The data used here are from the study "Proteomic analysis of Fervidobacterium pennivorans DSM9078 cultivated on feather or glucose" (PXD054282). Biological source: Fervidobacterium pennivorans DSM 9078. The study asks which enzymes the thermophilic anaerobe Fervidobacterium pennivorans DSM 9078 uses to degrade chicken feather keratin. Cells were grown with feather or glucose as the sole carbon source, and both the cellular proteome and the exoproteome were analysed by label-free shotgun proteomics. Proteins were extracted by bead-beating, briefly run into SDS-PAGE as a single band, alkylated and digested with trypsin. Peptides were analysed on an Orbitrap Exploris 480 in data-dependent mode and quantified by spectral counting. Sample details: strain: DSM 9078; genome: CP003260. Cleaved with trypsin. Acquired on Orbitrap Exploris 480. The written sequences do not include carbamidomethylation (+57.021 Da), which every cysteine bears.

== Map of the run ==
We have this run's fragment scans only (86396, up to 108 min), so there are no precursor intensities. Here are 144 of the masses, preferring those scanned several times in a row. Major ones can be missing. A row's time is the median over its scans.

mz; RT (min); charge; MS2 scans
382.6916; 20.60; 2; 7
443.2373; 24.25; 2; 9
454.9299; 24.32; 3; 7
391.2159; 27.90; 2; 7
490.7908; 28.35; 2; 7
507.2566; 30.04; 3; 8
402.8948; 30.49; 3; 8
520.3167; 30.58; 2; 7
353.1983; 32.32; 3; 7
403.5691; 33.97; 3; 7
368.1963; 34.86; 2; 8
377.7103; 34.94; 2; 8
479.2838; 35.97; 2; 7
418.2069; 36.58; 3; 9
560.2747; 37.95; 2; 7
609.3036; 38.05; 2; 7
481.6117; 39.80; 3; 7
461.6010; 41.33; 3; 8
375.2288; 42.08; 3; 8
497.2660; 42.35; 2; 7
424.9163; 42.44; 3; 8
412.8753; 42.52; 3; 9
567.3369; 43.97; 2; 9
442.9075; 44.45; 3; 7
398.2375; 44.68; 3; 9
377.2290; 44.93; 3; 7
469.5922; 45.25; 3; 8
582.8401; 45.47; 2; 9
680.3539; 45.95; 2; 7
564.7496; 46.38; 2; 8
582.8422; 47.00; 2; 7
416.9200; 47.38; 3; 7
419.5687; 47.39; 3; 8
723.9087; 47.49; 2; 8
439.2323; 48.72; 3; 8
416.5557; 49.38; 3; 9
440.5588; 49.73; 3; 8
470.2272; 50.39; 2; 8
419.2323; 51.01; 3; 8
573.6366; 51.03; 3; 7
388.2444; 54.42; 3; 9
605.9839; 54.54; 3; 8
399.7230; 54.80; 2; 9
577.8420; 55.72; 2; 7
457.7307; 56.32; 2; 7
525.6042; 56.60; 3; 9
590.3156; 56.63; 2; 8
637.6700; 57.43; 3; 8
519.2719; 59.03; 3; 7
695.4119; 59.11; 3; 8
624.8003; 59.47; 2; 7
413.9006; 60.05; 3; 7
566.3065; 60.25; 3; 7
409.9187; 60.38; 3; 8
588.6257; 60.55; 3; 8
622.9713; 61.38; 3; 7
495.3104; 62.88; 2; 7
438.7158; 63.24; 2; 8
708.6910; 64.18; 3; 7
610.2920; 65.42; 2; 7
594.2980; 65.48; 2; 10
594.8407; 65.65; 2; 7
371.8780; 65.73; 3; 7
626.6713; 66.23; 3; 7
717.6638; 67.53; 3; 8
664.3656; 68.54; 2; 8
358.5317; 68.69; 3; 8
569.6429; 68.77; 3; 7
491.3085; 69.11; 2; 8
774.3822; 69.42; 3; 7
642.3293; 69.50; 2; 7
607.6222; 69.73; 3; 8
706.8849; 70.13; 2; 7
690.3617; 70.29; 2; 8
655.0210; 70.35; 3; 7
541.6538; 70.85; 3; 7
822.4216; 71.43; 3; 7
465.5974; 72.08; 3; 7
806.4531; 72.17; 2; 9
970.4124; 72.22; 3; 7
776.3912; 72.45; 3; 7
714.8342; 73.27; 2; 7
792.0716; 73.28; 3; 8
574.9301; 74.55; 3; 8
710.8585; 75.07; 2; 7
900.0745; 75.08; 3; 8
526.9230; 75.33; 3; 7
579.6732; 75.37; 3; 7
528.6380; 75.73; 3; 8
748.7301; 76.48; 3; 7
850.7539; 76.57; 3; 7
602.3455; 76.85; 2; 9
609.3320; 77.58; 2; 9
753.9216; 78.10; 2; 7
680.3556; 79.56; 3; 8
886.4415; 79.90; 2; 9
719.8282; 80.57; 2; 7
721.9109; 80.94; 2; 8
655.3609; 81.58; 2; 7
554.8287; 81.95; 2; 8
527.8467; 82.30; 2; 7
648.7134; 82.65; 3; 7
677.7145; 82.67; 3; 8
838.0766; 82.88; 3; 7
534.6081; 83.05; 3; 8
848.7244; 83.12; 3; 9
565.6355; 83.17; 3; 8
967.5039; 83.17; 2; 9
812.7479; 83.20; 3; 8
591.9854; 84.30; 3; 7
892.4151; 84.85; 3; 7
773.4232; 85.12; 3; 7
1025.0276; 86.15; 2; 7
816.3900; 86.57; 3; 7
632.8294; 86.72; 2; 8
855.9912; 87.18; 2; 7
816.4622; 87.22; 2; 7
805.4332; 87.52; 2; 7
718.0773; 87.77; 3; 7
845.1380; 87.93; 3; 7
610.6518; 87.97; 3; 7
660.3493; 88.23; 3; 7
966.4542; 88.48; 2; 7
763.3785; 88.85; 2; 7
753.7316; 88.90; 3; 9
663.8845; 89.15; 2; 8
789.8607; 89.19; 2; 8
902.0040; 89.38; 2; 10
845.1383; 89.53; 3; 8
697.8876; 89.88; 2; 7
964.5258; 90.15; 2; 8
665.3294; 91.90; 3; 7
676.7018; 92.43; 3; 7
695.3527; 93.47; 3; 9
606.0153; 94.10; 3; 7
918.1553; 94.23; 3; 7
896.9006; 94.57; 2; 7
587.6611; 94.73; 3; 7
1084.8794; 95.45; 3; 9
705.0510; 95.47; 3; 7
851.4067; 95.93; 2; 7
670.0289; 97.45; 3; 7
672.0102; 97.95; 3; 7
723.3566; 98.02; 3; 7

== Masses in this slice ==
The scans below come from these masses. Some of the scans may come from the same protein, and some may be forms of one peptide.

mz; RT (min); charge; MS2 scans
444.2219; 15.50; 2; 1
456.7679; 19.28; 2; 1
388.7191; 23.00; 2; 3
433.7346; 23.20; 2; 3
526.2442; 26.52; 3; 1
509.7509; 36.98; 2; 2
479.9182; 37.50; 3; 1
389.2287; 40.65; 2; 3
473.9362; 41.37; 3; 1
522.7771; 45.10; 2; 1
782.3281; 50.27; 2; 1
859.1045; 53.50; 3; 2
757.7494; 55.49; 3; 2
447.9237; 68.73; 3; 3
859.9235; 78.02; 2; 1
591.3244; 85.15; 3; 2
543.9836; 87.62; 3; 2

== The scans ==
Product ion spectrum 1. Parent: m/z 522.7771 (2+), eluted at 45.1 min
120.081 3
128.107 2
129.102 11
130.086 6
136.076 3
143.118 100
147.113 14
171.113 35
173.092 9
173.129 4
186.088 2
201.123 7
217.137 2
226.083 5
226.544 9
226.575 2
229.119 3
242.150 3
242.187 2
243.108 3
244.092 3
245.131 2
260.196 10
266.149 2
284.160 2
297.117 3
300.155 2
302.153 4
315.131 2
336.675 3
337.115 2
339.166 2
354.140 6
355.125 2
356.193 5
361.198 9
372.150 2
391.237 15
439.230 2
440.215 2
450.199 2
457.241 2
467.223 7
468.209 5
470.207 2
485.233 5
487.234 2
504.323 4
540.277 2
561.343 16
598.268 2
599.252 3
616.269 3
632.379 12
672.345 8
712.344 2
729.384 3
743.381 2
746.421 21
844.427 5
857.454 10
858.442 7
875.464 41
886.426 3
Fragment ions: 361.198 -> y2; 672.345 -> y5; 336.675 -> y5(2+); 743.381 -> y6; 844.427 -> y7; 201.123 -> b2; 284.160 -> b3-H2O; 173.129 -> a2
Top candidate: VTTAPVDWR
How sure: 90%
Probably mixed in: AVENAGLMLK [z=2] - 147.113 -> y1; 171.113 -> b2; 260.196 -> y2; 300.155 -> b3; 391.237 -> y3; 485.233 -> b5; 504.323 -> y4; 561.343 -> y5; 632.379 -> y6; 746.421 -> y7; 875.464 -> y8

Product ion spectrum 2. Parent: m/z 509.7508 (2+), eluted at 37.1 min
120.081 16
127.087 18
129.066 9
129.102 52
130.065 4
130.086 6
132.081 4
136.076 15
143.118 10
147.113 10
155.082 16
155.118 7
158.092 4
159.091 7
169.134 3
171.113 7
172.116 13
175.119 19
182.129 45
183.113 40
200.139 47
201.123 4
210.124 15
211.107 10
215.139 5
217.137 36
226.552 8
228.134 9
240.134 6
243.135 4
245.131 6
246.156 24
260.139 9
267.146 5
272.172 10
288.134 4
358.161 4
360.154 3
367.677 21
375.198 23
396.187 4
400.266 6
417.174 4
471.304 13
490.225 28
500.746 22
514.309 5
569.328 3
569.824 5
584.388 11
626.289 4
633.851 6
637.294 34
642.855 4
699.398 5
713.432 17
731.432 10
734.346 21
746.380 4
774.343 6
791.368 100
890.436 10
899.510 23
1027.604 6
Fragment ions: 175.119 -> y1; 246.156 -> y2; 375.198 -> y3; 490.225 -> y4; 637.294 -> y5; 734.346 -> y6; 367.677 -> y6(2+); 791.368 -> y7; 396.187 -> y7(2+); 890.436 -> y8; 228.134 -> b2; 158.092 -> y1-NH3; 774.343 -> y7-NH3; 210.124 -> b2-H2O; 211.107 -> b2-NH3; 267.146 -> b3-H2O; 626.289 -> b6-H2O; 200.139 -> a2; 500.746 -> prec-H2O(2+); 127.087 -> int(GP-CO); 155.082 -> int(GP); 360.154 -> int(PFD); 417.174 -> int(GPFD); 120.081 -> immonium F
Top candidate: QVGPFDEAR
How sure: 99%

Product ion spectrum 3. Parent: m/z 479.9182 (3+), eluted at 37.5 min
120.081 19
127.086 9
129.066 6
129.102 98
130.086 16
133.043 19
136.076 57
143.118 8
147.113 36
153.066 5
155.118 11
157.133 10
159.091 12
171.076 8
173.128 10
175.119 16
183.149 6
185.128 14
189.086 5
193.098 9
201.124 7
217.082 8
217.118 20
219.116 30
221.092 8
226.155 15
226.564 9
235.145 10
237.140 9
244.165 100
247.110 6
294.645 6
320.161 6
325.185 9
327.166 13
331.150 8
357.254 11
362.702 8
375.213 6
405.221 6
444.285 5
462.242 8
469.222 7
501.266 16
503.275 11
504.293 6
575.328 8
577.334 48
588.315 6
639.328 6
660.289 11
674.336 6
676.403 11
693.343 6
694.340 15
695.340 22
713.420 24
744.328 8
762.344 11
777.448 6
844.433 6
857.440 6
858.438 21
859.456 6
Fragment ions: 147.113 -> y1; 244.165 -> y2; 577.334 -> y5; 676.403 -> y6; 777.448 -> y7; 217.082 -> b2; 501.266 -> b5; 331.150 -> b6(2+); 762.344 -> b7; 129.102 -> y1-H2O; 130.086 -> y1-NH3; 226.155 -> y2-H2O; 327.166 -> b3-H2O; 744.328 -> b7-H2O; 189.086 -> a2; 320.161 -> int(VGY); 133.043 -> immonium C(cam); 136.076 -> immonium Y
Top candidate: TDKGVCTVGYLPK
How sure: 99%
Probably mixed in: RAFQNGQAVFM[+15.9949]R [z=3] - 175.119 -> y1; 375.213 -> b3; 469.222 -> y3; 503.275 -> b4; 639.328 -> y5; 674.336 -> b6

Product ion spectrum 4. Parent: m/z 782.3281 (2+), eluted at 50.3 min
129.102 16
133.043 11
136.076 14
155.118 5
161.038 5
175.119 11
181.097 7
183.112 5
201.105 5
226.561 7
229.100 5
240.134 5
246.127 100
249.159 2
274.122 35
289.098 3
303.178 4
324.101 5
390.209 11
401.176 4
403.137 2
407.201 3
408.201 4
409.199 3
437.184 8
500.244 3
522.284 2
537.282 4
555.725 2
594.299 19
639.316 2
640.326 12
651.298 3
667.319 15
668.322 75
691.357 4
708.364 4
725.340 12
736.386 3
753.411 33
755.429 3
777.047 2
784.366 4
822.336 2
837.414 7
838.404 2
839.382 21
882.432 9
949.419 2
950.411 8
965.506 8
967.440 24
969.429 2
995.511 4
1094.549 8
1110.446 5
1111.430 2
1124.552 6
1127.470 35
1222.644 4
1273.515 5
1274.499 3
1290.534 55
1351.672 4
Fragment ions: 175.119 -> y1; 303.178 -> y2; 390.209 -> y3; 537.282 -> y4; 594.299 -> y5; 725.340 -> y6; 839.382 -> y7; 967.440 -> y8; 1127.470 -> y9; 1290.534 -> y10; 274.122 -> b2; 437.184 -> b3; 950.411 -> y8-NH3; 1110.446 -> y9-NH3; 555.725 -> y9-NH3(2+); 1273.515 -> y10-NH3; 133.043 -> a1; 246.127 -> a2; 289.098 -> int(CQ); 324.101 -> int(YC); 403.137 -> int(CQN); 136.076 -> immonium Y
Top candidate: CIYCQNMGFSQR
How sure: 99%

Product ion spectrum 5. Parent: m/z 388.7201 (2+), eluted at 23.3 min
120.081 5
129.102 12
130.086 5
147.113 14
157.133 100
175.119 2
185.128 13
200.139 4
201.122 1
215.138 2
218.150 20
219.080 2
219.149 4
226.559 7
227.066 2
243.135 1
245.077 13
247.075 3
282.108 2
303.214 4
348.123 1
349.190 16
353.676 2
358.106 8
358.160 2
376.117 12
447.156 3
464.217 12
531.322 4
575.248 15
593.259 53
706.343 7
Fragment ions: 147.113 -> y1; 218.150 -> y2; 349.190 -> y3; 464.217 -> y4; 200.139 -> b2; 129.102 -> y1-H2O; 130.086 -> y1-NH3; 201.122 -> y2-NH3
Top candidate: KALDMAK
How sure: 99%

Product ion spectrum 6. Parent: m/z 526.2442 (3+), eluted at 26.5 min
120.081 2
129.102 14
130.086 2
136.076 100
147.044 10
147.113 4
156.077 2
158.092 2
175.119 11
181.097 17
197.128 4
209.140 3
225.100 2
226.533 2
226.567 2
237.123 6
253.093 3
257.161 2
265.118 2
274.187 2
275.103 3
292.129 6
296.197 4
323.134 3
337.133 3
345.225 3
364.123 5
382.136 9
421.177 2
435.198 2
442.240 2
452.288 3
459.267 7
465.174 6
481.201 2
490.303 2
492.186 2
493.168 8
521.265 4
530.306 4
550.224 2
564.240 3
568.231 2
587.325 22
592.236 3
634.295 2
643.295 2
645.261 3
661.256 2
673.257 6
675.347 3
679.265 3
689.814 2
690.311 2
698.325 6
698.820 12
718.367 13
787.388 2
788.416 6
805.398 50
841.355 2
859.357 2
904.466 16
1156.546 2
Fragment ions: no assignments
Top candidate: not identified

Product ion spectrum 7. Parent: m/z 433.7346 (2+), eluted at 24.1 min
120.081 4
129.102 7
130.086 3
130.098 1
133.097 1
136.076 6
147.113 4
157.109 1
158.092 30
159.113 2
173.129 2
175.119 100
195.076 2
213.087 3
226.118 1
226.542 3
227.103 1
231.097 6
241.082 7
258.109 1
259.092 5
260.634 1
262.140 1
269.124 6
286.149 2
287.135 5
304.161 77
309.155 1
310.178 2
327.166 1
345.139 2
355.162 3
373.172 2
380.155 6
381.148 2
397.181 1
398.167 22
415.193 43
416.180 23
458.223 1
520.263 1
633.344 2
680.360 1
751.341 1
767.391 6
Fragment ions: 147.113 -> y1; 310.178 -> y2; 680.360 -> y5; 767.391 -> y6; 129.102 -> y1-H2O; 130.086 -> y1-NH3; 159.113 -> a2; 136.076 -> immonium Y
Top candidate: VSEQLYK
How sure: 90%

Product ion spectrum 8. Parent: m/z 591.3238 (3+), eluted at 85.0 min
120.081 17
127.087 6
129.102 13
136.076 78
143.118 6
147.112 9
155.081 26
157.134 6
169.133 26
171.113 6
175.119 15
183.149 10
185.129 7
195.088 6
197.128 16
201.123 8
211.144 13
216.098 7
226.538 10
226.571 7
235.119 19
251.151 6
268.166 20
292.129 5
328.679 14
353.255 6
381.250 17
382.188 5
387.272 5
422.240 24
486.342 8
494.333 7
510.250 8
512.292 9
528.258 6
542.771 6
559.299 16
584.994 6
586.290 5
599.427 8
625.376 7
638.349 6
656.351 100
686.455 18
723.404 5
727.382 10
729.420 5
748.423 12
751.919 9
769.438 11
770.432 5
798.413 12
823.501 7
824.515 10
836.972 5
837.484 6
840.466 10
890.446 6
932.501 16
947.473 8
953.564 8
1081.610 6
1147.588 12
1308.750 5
Fragment ions: 147.112 -> y1; 422.240 -> y4; 559.299 -> y5; 656.351 -> y6; 328.679 -> y6(2+); 769.438 -> y7; 932.501 -> y8; 1147.588 -> y10; 211.144 -> b2; 381.250 -> b4; 494.333 -> b5; 625.376 -> b6; 840.466 -> b8; 129.102 -> y1-H2O; 201.123 -> y2-NH3; 183.149 -> a2; 353.255 -> a4; 143.118 -> int(VA-CO); 157.134 -> int(AL-CO); 169.133 -> int(PV-CO); 171.113 -> int(VA); 185.129 -> int(AL); 197.128 -> int(PV); 216.098 -> int(SQ); 235.119 -> int(PH); 268.166 -> int(PVA); 292.129 -> int(QY); 382.188 -> int(PHF); 510.250 -> int(PHFGA); 512.292 -> int(PVALM); 120.081 -> immonium F; 136.076 -> immonium Y
Top candidate: IPVALMSQYIPHFGAK
How sure: 99%

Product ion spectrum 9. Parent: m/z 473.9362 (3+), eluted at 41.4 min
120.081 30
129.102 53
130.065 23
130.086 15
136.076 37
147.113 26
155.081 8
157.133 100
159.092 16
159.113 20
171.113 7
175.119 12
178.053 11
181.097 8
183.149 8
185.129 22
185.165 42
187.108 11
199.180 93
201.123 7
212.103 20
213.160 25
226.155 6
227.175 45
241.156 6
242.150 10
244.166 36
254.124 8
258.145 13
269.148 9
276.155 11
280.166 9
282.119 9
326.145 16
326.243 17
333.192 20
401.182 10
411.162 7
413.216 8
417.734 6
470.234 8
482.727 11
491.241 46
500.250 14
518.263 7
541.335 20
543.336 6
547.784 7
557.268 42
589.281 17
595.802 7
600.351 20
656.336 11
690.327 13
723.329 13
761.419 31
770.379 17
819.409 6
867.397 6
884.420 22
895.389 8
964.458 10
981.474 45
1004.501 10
Fragment ions: 147.113 -> y1; 276.155 -> y2; 413.216 -> y3; 470.234 -> y4; 557.268 -> y5; 656.336 -> y6; 770.379 -> y7; 884.420 -> y8; 981.474 -> y9; 491.241 -> y9(2+); 547.784 -> y10(2+); 227.175 -> b2; 326.243 -> b3; 129.102 -> y1-H2O; 130.086 -> y1-NH3; 258.145 -> y2-H2O; 867.397 -> y8-NH3; 482.727 -> y9-NH3(2+); 199.180 -> a2; 282.119 -> int(SGH); 326.145 -> int(PNN); 411.162 -> int(SGHE)
Top candidate: ILVLPNNVSGHEK
How sure: 99%

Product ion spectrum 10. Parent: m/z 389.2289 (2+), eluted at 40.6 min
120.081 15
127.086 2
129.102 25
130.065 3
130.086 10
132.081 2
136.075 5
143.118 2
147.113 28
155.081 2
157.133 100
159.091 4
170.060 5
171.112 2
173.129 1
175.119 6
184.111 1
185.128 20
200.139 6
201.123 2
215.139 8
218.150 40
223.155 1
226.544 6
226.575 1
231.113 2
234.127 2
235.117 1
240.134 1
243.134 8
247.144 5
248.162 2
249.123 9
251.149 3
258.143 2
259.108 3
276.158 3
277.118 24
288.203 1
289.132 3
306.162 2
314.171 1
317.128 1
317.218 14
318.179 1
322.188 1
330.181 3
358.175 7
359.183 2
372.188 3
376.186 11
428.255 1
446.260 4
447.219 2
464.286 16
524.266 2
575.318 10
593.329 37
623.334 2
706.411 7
Fragment ions: 147.113 -> y1; 218.150 -> y2; 317.218 -> y3; 464.286 -> y4; 593.329 -> y5; 706.411 -> y6; 185.128 -> b2; 314.171 -> b3; 129.102 -> y1-H2O; 130.086 -> y1-NH3; 200.139 -> y2-H2O; 201.123 -> y2-NH3; 575.318 -> y5-H2O; 157.133 -> a2; 143.118 -> int(VA-CO); 171.112 -> int(VA); 215.139 -> int(LE-CO); 243.134 -> int(LE); 247.144 -> int(FV); 249.123 -> int(EF-CO); 259.108 -> int(EF-H2O); 277.118 -> int(EF); 318.179 -> int(FVA); 358.175 -> int(EFV-H2O); 376.186 -> int(EFV); 120.081 -> immonium F
Top candidate: ALEFVAK
How sure: 99%

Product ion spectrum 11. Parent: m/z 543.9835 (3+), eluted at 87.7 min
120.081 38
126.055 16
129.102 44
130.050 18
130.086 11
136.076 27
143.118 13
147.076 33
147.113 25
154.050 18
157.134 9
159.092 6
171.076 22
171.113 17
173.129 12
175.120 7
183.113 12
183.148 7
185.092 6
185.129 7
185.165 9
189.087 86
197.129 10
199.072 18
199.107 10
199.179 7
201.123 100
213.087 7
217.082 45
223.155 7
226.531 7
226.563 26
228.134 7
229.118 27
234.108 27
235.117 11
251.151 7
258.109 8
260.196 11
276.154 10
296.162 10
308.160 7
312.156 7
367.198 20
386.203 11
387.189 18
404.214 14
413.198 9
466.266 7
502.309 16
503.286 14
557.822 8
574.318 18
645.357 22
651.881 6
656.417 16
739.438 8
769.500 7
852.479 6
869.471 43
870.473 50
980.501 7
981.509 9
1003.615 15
Fragment ions: 147.113 -> y1; 260.196 -> y2; 656.417 -> y5; 769.500 -> y6; 1003.615 -> y8; 502.309 -> y8(2+); 651.881 -> y11(2+); 229.118 -> b2; 129.102 -> y1-H2O; 130.086 -> y1-NH3; 201.123 -> a2; 296.162 -> int(PTP); 159.092 -> immonium W
Top candidate: DLVTPTPHLPWIIK
How sure: 95%

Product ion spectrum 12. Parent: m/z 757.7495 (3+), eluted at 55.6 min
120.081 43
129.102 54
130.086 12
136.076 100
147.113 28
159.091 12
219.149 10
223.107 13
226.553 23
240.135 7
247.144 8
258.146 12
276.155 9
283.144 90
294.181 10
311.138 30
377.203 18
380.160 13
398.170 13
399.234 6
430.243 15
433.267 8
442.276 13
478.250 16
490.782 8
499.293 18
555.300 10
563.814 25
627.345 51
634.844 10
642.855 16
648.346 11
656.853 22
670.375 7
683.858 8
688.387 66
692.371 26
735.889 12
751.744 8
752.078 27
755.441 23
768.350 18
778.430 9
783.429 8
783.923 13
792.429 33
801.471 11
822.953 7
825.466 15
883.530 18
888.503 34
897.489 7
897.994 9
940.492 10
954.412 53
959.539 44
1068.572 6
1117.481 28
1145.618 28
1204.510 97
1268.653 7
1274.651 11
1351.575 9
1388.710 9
Fragment ions: no assignments
Top candidate: no peptide assigned

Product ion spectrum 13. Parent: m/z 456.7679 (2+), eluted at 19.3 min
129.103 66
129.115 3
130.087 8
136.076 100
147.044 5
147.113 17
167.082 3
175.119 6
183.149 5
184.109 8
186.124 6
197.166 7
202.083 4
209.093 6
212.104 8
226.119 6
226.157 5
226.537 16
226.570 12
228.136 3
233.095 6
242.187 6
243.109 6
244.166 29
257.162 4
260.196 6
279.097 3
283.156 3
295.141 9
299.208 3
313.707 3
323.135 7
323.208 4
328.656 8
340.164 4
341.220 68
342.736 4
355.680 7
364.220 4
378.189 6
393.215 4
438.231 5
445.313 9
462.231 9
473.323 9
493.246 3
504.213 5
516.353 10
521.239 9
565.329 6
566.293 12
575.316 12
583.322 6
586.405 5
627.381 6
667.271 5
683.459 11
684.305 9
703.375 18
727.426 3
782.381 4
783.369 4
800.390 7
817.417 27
Fragment ions: 147.113 -> y1; 473.323 -> y4; 586.405 -> y5; 683.459 -> y6; 129.103 -> y1-H2O; 130.087 -> y1-NH3; 202.083 -> a2; 129.115 -> immonium R
Top candidate: NDPLIGRK
How sure: 90%

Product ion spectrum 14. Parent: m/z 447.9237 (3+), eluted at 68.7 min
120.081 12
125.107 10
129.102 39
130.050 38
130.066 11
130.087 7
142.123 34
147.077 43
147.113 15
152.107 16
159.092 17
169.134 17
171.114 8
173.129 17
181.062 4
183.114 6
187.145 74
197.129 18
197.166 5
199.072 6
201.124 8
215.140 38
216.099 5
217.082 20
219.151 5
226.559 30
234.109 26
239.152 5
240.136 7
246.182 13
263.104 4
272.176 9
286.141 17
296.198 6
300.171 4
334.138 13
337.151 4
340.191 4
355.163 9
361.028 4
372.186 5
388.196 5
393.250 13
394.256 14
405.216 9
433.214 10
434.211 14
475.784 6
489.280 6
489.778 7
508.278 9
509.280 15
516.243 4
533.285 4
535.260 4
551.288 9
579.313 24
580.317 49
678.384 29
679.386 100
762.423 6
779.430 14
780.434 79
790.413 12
Fragment ions: no assignments
Top candidate: unknown

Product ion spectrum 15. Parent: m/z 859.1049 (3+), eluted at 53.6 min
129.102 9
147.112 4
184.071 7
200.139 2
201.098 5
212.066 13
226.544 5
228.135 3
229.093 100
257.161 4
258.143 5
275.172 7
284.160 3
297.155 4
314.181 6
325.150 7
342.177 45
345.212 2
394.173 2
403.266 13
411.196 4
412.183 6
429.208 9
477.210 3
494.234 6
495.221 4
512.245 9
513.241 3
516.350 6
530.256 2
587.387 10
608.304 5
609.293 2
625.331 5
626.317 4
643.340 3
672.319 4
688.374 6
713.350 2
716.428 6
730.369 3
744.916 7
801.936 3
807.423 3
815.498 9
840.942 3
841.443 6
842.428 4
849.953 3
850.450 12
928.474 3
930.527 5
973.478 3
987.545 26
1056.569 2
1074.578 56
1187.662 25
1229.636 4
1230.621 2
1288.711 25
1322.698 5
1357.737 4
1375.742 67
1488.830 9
Fragment ions: no assignments
Top candidate: no reliable match

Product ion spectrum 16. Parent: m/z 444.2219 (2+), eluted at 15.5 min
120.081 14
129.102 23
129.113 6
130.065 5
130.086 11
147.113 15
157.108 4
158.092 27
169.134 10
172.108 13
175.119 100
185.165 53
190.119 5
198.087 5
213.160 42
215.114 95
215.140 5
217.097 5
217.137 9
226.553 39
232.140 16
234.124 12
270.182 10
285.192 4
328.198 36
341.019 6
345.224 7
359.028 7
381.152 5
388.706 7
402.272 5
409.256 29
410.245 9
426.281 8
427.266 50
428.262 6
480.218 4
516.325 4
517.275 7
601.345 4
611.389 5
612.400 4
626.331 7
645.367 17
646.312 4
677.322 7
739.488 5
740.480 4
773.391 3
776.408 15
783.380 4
Fragment ions: no assignments
Top candidate: not identified

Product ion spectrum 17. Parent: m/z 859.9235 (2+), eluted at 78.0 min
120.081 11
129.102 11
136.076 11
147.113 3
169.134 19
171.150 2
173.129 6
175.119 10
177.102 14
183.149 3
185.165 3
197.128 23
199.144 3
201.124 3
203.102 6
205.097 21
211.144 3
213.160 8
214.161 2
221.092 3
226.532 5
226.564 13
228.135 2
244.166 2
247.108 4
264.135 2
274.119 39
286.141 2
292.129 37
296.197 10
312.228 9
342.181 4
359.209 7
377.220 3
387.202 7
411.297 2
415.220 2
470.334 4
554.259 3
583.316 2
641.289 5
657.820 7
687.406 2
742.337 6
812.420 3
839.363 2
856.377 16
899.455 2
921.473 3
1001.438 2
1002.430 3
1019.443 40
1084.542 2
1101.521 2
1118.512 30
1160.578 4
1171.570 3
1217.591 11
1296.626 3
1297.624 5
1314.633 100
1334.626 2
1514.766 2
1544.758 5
Fragment ions: 175.119 -> y1; 554.259 -> y4; 641.289 -> y5; 742.337 -> y6; 856.377 -> y7; 1019.443 -> y8; 1118.512 -> y9; 1217.591 -> y10; 1314.633 -> y11; 657.820 -> y11(2+); 205.097 -> b2; 292.129 -> b3; 1001.438 -> y8-H2O; 1296.626 -> y11-H2O; 274.119 -> b3-H2O; 387.202 -> b4-H2O; 177.102 -> a2; 264.135 -> a3; 169.134 -> int(PV-CO); 171.150 -> int(VV-CO); 173.129 -> int(SL-CO); 183.149 -> int(LP-CO); 197.128 -> int(PV); 199.144 -> int(VV); 201.124 -> int(SL); 211.144 -> int(LP); 296.197 -> int(PVV); 120.081 -> immonium F; 136.076 -> immonium Y; 1297.624 -> y11-H2O 13C
Top candidate: GFSLPVVYNTSSYER
How sure: 99%

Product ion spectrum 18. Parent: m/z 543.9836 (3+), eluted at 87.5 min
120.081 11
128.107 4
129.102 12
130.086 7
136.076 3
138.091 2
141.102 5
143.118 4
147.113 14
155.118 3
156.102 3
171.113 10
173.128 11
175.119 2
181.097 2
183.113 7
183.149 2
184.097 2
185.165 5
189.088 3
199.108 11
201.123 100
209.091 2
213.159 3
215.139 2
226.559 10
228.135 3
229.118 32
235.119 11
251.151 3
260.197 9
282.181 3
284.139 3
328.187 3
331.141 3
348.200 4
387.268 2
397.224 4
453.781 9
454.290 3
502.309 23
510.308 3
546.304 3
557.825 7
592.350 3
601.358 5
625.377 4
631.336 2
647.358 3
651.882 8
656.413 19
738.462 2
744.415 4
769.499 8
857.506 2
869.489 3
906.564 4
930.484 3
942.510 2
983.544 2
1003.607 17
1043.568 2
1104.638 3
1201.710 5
The same precursor as scan 11 and at about the same time. Recurring here: scan 11's b2, y1, y2, y5, y6, y8, y8(2+) and y11(2+).
Fragment ions: 147.113 -> y1; 260.197 -> y2; 656.413 -> y5; 769.499 -> y6; 906.564 -> y7; 453.781 -> y7(2+); 1003.607 -> y8; 502.309 -> y8(2+); 1201.710 -> y10; 601.358 -> y10(2+); 651.882 -> y11(2+); 229.118 -> b2; 328.187 -> b3; 129.102 -> y1-H2O; 130.086 -> y1-NH3; 592.350 -> y10-H2O(2+); 201.123 -> a2; 171.113 -> int(TP-CO); 181.097 -> int(TP-H2O); 185.165 -> int(LV-CO); 199.108 -> int(TP); 213.159 -> int(LV); 235.119 -> int(PH); 251.151 -> int(HL); 284.139 -> int(PW); 348.200 -> int(PHL); 397.224 -> int(LPW); 510.308 -> int(LPWI); 546.304 -> int(PTPHL); 631.336 -> int(PHLPW); 744.415 -> int(PHLPWI)
Top candidate: DLVTPTPHLPWIIK
How sure: 99%

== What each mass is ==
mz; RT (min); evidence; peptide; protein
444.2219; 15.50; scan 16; no label; -
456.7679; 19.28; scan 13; NDPLIGRK; Pyruvate formate lyase activating protein-like uncharacterized Fe-S protein (H9UEP3)
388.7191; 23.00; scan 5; KALDMAK; Pyruvate formate lyase activating protein-like uncharacterized Fe-S protein (H9UEP3)
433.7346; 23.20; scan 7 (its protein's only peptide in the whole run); VSEQLYK; Uncharacterized protein (H9UB06) (rests on one peptide)
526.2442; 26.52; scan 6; no label; -
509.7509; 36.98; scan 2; QVGPFDEAR; Pyruvate formate lyase activating protein-like uncharacterized Fe-S protein (H9UEP3)
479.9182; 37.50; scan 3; TDKGVCTVGYLPK; Pyruvate formate lyase activating protein-like uncharacterized Fe-S protein (H9UEP3)
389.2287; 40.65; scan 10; ALEFVAK; Pyruvate formate lyase activating protein-like uncharacterized Fe-S protein (H9UEP3)
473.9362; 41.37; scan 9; ILVLPNNVSGHEK; Pyruvate formate lyase activating protein-like uncharacterized Fe-S protein (H9UEP3)
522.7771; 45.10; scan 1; VTTAPVDWR; Pyruvate formate lyase activating protein-like uncharacterized Fe-S protein (H9UEP3)
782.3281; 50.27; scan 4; CIYCQNMGFSQR; Pyruvate formate lyase activating protein-like uncharacterized Fe-S protein (H9UEP3)
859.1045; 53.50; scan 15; no label; -
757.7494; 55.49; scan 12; no label; -
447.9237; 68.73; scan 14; no label; -
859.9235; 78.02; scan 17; GFSLPVVYNTSSYER; Pyruvate formate lyase activating protein-like uncharacterized Fe-S protein (H9UEP3)
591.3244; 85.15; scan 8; IPVALMSQYIPHFGAK; Pyruvate formate lyase activating protein-like uncharacterized Fe-S protein (H9UEP3)
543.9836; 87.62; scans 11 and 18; DLVTPTPHLPWIIK; Pyruvate formate lyase activating protein-like uncharacterized Fe-S protein (H9UEP3)

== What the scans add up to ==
- Scans 1, 2, 3, 4, 5, 8, 9, 10, 11, 13, 17 and 18: 11 peptides of Pyruvate formate lyase activating protein-like uncharacterized Fe-S protein (Ferpe_1937, H9UEP3). These scans cover residues 24-36, 68-79, 106-125, 128-142, 191-199, 207-226, 231-254 and 284-292 of its 295 residues.